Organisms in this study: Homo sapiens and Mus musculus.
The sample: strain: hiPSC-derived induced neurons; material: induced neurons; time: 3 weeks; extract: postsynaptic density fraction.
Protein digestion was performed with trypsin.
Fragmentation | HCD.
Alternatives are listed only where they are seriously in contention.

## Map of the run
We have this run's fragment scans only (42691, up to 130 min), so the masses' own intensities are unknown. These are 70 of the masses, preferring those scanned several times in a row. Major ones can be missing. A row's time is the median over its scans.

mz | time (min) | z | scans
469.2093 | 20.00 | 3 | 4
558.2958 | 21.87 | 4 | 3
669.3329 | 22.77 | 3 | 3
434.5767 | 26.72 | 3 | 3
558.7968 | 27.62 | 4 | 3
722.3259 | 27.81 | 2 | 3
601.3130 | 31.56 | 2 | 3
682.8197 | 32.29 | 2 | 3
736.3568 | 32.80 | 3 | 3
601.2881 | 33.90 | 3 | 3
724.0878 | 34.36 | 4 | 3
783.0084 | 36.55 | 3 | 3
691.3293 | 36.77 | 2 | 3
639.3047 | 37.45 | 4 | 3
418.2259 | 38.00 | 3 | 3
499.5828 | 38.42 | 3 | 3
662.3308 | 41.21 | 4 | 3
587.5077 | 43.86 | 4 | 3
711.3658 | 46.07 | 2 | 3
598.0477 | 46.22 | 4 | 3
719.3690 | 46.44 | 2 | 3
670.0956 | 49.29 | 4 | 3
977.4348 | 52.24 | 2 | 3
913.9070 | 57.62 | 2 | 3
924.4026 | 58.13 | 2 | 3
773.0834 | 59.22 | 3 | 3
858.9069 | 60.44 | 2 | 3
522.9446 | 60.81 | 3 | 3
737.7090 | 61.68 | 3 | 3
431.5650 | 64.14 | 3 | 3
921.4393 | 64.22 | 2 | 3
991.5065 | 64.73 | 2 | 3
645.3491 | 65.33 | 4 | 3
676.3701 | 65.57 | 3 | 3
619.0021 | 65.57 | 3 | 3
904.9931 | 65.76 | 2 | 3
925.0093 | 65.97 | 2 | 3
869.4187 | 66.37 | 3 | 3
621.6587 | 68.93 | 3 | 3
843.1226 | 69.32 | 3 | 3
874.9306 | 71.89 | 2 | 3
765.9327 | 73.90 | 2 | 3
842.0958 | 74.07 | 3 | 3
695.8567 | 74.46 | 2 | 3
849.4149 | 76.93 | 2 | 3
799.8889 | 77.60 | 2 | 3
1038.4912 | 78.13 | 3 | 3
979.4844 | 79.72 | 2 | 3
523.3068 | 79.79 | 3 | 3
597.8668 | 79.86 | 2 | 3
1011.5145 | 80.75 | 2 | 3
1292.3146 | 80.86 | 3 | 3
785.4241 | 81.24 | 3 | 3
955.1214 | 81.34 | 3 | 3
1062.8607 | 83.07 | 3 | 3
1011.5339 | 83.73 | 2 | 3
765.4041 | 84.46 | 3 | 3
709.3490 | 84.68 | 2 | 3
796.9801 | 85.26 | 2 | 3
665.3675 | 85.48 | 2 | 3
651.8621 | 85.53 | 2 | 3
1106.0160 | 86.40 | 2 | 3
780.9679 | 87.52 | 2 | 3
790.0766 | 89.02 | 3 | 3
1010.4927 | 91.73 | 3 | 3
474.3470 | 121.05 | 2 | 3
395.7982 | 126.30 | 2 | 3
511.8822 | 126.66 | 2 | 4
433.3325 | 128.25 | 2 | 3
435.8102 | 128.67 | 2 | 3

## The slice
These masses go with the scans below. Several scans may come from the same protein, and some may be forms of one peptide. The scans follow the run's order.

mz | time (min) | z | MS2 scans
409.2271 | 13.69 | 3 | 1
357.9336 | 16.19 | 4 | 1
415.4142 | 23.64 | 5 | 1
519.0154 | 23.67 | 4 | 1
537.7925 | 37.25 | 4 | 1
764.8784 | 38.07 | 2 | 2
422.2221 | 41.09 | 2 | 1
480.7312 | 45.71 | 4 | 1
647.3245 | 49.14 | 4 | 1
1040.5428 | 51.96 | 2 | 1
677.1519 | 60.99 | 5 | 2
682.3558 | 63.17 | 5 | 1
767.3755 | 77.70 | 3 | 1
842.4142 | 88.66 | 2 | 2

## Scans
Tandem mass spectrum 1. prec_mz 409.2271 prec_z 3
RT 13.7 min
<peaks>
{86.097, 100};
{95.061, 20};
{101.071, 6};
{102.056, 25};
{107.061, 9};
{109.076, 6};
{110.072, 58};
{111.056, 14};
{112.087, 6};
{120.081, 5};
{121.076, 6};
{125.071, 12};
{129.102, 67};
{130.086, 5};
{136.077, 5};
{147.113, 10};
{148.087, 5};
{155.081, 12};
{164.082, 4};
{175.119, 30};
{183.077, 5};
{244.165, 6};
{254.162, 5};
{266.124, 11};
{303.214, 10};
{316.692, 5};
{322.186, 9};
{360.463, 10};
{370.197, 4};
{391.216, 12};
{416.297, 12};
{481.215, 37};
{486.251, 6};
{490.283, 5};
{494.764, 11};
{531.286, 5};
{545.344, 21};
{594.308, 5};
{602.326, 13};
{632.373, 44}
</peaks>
Top candidate: HQTNISELKR (secure)
Protein: Band 4.1-like protein 3 (EPB41L3, Q9Y2J2)
Explained peaks:
- 86.097: L/I immonium
- 101.071: Q immonium
- 102.056: E immonium
- 110.072: H immonium
- 112.087: R-NH3 immonium
- 175.119: y1
- 266.124: b2
- 303.214: y2
- 316.692: y5 2+
- 416.297: y3
- 481.215: b4
- 545.344: y4
- 632.373: y5

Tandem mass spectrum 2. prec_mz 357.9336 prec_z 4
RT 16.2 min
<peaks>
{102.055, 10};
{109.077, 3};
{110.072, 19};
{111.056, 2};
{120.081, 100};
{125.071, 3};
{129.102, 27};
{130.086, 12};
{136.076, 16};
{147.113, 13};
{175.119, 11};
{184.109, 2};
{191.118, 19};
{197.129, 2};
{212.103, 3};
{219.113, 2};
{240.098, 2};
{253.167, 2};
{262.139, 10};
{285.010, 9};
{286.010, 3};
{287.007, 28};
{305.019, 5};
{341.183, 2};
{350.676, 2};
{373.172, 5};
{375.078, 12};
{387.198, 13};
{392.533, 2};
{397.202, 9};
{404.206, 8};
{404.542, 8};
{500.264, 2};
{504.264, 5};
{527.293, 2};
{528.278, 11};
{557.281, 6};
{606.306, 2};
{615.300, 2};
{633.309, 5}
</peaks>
Top candidate: FAPNHTKELEDK (secure)
Protein: Band 4.1-like protein 3 (EPB41L3, Q9Y2J2)
Explained peaks:
- 102.055: E immonium
- 110.072: H immonium
- 120.081: F immonium
- 129.102: y1-H2O
- 130.086: y1-NH3
- 147.113: y1
- 184.109: int. PN-CO
- 191.118: a2
- 212.103: int. PN
- 219.113: b2
- 262.139: y2
- 373.172: y3-H2O
- 404.206: y10 3+
- 404.542: y10 3+ isotope
- 500.264: y8 2+
- 504.264: y4
- 557.281: y9 2+
- 615.300: y5-H2O
- 633.309: y5

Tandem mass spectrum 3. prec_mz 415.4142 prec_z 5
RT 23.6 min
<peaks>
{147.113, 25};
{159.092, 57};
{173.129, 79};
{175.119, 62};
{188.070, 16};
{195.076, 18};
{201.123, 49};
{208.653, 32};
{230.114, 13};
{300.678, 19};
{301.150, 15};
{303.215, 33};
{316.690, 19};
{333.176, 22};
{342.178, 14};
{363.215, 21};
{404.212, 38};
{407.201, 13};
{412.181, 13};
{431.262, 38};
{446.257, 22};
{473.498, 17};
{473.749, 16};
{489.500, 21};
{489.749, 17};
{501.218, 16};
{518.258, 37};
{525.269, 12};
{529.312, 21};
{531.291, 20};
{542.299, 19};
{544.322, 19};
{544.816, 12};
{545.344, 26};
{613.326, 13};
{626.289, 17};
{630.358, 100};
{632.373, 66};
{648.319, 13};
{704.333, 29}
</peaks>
Relative to scan 1, this peptide measures about 847.38 Da heavier. Recurring here: scan 1's y1, y2, y4, y5 and y5 2+.
Top candidate: TQDDLM[+15.9949]KHQTNISELKR (secure)
Protein: Band 4.1-like protein 3 (EPB41L3, Q9Y2J2)
Explained peaks:
- 175.119: y1
- 208.653: y3 2+
- 230.114: b2
- 303.215: y2
- 316.690: y5 2+
- 545.344: y4
- 632.373: y5

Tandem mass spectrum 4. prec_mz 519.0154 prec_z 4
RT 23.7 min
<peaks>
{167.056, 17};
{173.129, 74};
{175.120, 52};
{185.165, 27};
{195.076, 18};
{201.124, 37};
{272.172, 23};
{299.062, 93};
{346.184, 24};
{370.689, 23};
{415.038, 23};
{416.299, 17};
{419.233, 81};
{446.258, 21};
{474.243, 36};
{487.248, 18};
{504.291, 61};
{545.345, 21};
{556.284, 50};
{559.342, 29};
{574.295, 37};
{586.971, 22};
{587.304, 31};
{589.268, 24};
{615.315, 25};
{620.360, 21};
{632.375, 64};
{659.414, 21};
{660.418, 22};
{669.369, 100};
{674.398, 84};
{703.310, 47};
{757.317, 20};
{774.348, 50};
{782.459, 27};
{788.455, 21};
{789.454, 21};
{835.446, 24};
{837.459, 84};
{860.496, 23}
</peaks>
Same neutral mass as scan 3, in a different charge state and at about the same time. The peaks in common include that scan's y1, y4 and y5.
Top candidate: TQDDLM[+15.9949]KHQTNISELKR (probable)
Protein: Band 4.1-like protein 3 (EPB41L3, Q9Y2J2)
Explained peaks:
- 175.120: y1
- 416.299: y3
- 545.345: y4
- 615.315: y15 3+
- 632.375: y5

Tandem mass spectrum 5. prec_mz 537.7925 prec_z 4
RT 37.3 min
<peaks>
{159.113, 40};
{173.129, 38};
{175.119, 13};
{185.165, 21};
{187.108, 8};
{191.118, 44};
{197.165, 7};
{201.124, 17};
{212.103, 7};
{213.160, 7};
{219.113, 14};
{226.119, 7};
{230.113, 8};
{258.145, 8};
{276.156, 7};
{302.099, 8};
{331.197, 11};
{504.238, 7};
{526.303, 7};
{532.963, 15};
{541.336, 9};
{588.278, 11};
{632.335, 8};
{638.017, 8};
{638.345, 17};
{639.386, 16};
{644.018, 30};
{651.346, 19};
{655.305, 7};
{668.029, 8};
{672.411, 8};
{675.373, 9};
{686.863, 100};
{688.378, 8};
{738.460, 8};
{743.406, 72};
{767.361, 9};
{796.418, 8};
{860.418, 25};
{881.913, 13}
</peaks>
Top candidate: FAPNHTKELEDKVIELHK (probable)
Protein: Band 4.1-like protein 3 (EPB41L3, Q9Y2J2)
Explained peaks:
- 191.118: a2
- 219.113: b2
- 526.303: y4
- 639.386: y5
- 644.018: y16 3+
- 668.029: b17 3+
- 738.460: y6
- 796.418: b7

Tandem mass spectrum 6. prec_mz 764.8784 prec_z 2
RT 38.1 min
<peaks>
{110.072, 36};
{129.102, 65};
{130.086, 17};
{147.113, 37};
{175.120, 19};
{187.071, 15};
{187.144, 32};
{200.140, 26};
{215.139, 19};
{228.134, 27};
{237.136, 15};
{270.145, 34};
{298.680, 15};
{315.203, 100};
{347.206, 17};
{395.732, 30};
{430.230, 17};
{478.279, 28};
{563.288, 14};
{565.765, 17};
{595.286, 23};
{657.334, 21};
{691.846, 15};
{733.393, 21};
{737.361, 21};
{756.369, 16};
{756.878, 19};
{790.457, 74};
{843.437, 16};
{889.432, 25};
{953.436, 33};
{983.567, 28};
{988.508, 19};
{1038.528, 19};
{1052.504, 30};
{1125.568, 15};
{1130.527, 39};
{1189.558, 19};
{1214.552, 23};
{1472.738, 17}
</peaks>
Top candidate: DAENQKNWLDPAK (probable)
Protein: Band 4.1-like protein 3 (EPB41L3, Q9Y2J2)
Explained peaks:
- 129.102: y1-H2O
- 130.086: y1-NH3
- 147.113: y1
- 187.071: b2
- 200.140: y2-H2O
- 315.203: y3
- 430.230: y4
- 843.437: y7
- 1214.552: b10

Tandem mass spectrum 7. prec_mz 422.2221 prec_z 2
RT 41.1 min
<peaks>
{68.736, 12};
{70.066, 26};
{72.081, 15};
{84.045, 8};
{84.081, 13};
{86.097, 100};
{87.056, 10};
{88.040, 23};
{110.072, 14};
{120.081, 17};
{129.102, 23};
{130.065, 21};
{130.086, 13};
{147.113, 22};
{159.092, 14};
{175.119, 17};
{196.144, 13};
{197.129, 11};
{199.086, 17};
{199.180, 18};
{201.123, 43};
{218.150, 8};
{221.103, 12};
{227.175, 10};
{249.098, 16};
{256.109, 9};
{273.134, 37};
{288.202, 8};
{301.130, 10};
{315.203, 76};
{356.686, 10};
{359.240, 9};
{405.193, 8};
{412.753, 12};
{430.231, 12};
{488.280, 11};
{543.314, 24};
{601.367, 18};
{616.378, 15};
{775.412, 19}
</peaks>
Compared with scan 6, the neutral mass is about 685.31 Da lighter. Shared peaks include scan 6's y1, y3 and y4.
Top candidate: NWLDPAK (secure)
Protein: Band 4.1-like protein 3 (EPB41L3, Q9Y2J2) (or a close relative)
Explained peaks:
- 70.066: P immonium
- 84.081: K-NH3 immonium
- 86.097: L/I immonium
- 87.056: a1
- 88.040: D immonium
- 129.102: y1-H2O
- 130.086: y1-NH3
- 147.113: y1
- 159.092: W immonium
- 201.123: y2-NH3
- 218.150: y2
- 273.134: a2
- 301.130: b2
- 315.203: y3
- 356.686: y6-NH3 2+
- 430.231: y4
- 543.314: y5

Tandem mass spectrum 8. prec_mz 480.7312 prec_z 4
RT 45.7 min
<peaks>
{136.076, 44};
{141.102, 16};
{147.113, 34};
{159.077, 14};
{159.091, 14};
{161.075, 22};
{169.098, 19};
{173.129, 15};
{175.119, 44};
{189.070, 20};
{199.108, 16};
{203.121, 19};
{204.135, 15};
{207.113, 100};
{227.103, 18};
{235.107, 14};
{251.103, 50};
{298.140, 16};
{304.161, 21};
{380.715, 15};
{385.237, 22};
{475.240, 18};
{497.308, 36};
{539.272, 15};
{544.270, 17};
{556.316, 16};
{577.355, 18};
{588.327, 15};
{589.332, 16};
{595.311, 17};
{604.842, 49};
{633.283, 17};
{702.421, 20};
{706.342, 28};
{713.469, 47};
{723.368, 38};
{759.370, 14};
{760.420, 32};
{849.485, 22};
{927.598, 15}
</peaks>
Top candidate: GMTPAEAEM[+15.9949]HFLENAKK (favoured) / GM[+15.9949]TPAEAEMHFLENAKK (outside chance)
Positional isomers that this scan does not fully resolve.
Protein: Band 4.1-like protein 3 (EPB41L3, Q9Y2J2)
Explained peaks, assuming the first:
- 147.113: y1
- 161.075: a2
- 189.070: b2
- 544.270: y14 3+
- 589.332: y5
- 702.421: y6
- 849.485: y7

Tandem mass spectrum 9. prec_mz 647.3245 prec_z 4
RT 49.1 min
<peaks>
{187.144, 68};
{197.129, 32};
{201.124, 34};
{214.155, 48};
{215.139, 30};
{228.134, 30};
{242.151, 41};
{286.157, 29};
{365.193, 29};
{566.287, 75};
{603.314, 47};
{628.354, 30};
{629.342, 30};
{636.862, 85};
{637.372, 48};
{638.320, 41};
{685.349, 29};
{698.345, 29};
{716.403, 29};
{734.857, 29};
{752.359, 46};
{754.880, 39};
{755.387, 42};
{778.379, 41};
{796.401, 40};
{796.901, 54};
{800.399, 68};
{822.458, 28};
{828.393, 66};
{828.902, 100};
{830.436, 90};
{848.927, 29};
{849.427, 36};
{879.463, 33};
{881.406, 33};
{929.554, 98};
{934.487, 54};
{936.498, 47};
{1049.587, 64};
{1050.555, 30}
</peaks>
Top candidate: KPTEFIGGVTSTSQSWVQKM[+15.9949]ETK with an M+1 precursor (probable)
Protein: Band 4.1-like protein 3 (EPB41L3, Q9Y2J2)
Explained peaks:
- 228.134: int. IGG
- 603.314: b5
- 716.403: b6
- 734.857: y12 2+
- 778.379: y13 2+
- 796.901: y14-CH4SO 2+
- 828.902: y14 2+
- 830.436: b8
- 879.463: y7

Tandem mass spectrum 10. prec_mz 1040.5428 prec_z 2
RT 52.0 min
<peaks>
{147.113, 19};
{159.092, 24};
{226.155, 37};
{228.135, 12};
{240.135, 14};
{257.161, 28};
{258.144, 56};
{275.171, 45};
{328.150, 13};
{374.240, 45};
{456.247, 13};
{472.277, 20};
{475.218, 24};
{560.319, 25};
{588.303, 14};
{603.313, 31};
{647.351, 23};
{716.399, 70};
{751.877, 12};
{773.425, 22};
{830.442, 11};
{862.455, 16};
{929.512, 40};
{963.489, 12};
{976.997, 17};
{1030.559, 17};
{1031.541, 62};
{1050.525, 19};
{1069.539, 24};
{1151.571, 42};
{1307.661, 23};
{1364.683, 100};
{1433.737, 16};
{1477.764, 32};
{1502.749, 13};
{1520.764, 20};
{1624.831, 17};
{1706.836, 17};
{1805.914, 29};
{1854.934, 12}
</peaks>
Top candidate: KPTEFIGGVTSTSQSWVQK (secure)
Protein: Band 4.1-like protein 3 (EPB41L3, Q9Y2J2)
Explained peaks:
- 147.113: y1
- 159.092: W immonium
- 226.155: b2
- 228.135: int. VQ
- 257.161: y2-H2O
- 258.144: y2-NH3
- 275.171: y2
- 328.150: int. PTE
- 374.240: y3
- 456.247: b4
- 475.218: int. PTEF
- 560.319: y4
- 588.303: int. PTEFI
- 603.313: b5
- 647.351: y5
- 716.399: b6
- 751.877: b15-H2O 2+
- 773.425: b7
- 830.442: b8
- 929.512: b9
- 963.489: y8
- 1030.559: b10
- 1031.541: parent-H2O 2+
- 1050.525: y9
- 1151.571: y10
- 1307.661: y12
- 1364.683: y13
- 1433.737: b14
- 1477.764: y14
- 1502.749: b15-H2O
- 1520.764: b15
- 1624.831: y15
- 1706.836: b16
- 1805.914: b17
- 1854.934: y17

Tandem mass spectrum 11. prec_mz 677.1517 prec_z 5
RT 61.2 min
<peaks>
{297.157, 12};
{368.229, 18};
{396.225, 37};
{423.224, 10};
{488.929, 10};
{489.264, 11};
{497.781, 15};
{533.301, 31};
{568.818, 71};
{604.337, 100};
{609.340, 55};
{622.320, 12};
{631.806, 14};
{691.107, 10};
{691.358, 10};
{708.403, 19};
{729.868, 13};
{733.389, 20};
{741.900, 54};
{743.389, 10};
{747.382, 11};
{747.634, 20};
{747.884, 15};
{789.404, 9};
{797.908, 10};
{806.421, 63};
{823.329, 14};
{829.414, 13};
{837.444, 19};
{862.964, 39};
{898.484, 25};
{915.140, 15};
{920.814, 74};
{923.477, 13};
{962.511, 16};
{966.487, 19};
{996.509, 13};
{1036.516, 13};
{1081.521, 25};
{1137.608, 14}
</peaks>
Top candidate: AGAPVPEPPKEEQQQALEQFAAAAAHSTPVRR (probable)
Protein: Band 4.1-like protein 3 (EPB41L3, Q9Y2J2)
Explained peaks:
- 297.157: b4
- 368.229: a5
- 396.225: b5
- 423.224: int. PVPE
- 489.264: y9-NH3 2+
- 497.781: y9 2+
- 533.301: y10 2+
- 568.818: y11 2+
- 604.337: y12 2+
- 622.320: b7
- 729.868: b14 2+
- 733.389: y14-NH3 2+
- 741.900: y14 2+
- 797.908: y15-NH3 2+
- 806.421: y15 2+
- 829.414: b16 2+
- 862.964: y16 2+
- 898.484: y17 2+
- 920.814: y25 3+
- 962.511: y18 2+

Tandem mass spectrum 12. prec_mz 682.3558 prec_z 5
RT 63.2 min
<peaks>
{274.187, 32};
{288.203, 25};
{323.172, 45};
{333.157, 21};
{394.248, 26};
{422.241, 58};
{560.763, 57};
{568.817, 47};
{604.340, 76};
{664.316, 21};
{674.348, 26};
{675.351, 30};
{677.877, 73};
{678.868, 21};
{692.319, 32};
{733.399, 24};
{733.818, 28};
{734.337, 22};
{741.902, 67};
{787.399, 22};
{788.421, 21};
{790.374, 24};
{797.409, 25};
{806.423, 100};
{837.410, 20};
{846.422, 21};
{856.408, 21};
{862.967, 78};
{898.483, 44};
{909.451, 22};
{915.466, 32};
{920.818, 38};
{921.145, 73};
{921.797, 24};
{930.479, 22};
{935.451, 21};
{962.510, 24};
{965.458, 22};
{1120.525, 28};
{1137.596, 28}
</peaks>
Top candidate: [+26.0157]-AGAPVPEPPKEEQQQALEQFAAAAAHSTPVRR (uncertain)
Protein: Band 4.1-like protein 3 (EPB41L3, Q9Y2J2), if the peptide is right
Explained peaks:
- 323.172: b4
- 394.248: a5
- 422.241: b5
- 568.817: y11 2+
- 604.340: y12 2+
- 677.877: y13 2+
- 741.902: y14 2+
- 806.423: y15 2+
- 862.967: y16 2+
- 898.483: y17 2+
- 920.818: y25 3+
- 921.145: y25 3+ isotope
- 962.510: y18 2+

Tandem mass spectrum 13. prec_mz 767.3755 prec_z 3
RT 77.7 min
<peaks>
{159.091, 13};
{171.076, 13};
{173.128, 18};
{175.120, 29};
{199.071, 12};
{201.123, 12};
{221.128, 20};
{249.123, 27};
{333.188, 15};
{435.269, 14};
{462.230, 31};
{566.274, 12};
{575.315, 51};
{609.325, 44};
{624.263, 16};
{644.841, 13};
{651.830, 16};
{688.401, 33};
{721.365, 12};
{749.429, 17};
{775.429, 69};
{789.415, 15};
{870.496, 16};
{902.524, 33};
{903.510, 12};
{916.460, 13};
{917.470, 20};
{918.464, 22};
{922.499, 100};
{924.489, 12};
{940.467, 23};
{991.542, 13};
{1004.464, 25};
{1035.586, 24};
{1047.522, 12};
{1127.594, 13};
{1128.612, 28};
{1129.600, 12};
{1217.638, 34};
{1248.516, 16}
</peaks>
Top candidate: QSSGEKLM[+15.9949]DGSEIFSLLESAR (probable)
Protein: Band 4.1-like protein 3 (EPB41L3, Q9Y2J2)
Explained peaks:
- 173.128: int. SL-CO
- 175.120: y1
- 199.071: b2-NH3
- 201.123: int. SL
- 333.188: y3
- 462.230: y4
- 575.315: y5
- 624.263: b12-H2O 2+
- 688.401: y6
- 775.429: y7
- 922.499: y8
- 1035.586: y9
- 1248.516: b12-NH3

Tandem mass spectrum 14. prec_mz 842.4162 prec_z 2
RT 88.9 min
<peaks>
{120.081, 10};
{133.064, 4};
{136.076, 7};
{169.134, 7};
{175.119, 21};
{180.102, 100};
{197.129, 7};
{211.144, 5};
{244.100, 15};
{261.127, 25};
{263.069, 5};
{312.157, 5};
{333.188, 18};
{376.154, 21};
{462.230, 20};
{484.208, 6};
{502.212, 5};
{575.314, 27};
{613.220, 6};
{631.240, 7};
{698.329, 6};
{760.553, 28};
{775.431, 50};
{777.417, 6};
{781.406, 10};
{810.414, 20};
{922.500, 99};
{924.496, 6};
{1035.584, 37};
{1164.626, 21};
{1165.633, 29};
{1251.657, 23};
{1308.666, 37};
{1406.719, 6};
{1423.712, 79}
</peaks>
Against scan 13, this peptide measures about 616.29 Da lighter. Recurring here: that scan's y1, y3, y4, y5, y7, y8 and y9.
Top candidate: LM[+15.9949]DGSEIFSLLESAR (secure)
Protein: Band 4.1-like protein 3 (EPB41L3, Q9Y2J2)
Explained peaks:
- 120.081: F immonium
- 175.119: y1
- 197.129: b2-CH4SO
- 261.127: b2
- 263.069: int. M[+15.9949]D
- 312.157: b3-CH4SO
- 333.188: y3
- 376.154: b3
- 462.230: y4
- 575.314: y5
- 631.240: b6-H2O
- 775.431: y7
- 810.414: parent-CH4SO 2+
- 922.500: y8
- 1035.584: y9
- 1164.626: y10
- 1165.633: y10 isotope
- 1251.657: y11
- 1423.712: y13

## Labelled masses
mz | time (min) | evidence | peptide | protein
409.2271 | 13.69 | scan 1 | HQTNISELKR | EPB41L3
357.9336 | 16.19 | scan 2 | FAPNHTKELEDK | EPB41L3
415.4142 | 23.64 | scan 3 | TQDDLM[+15.9949]KHQTNISELKR | EPB41L3
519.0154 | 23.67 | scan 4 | TQDDLM[+15.9949]KHQTNISELKR | EPB41L3
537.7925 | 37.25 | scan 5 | FAPNHTKELEDKVIELHK | EPB41L3
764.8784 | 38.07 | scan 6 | DAENQKNWLDPAK | EPB41L3
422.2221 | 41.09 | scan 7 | NWLDPAK | EPB41L3 (or a close relative)
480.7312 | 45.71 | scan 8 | GMTPAEAEM[+15.9949]HFLENAKK (site uncertain) | EPB41L3
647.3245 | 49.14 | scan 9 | KPTEFIGGVTSTSQSWVQKM[+15.9949]ETK with an M+1 precursor | EPB41L3
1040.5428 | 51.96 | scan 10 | KPTEFIGGVTSTSQSWVQK | EPB41L3
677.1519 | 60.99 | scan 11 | AGAPVPEPPKEEQQQALEQFAAAAAHSTPVRR | EPB41L3
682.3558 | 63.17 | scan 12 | [+26.0157]-AGAPVPEPPKEEQQQALEQFAAAAAHSTPVRR (only a guess) | EPB41L3, if the peptide is right
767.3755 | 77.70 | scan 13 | QSSGEKLM[+15.9949]DGSEIFSLLESAR | EPB41L3
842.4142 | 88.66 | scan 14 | LM[+15.9949]DGSEIFSLLESAR | EPB41L3

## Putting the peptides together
- Scans 1, 2, 3, 4, 5, 6, 7, 8, 9, 10, 11, 13 and 14: 12 peptides of Band 4.1-like protein 3 (EPB41L3, Q9Y2J2). These scans cover residues 29-60, 157-169, 255-272, 276-292, 724-740 and 786-829 of its 1087 residues. 1 of the peptides could also come from a close relative. Scan 12 may belong here too.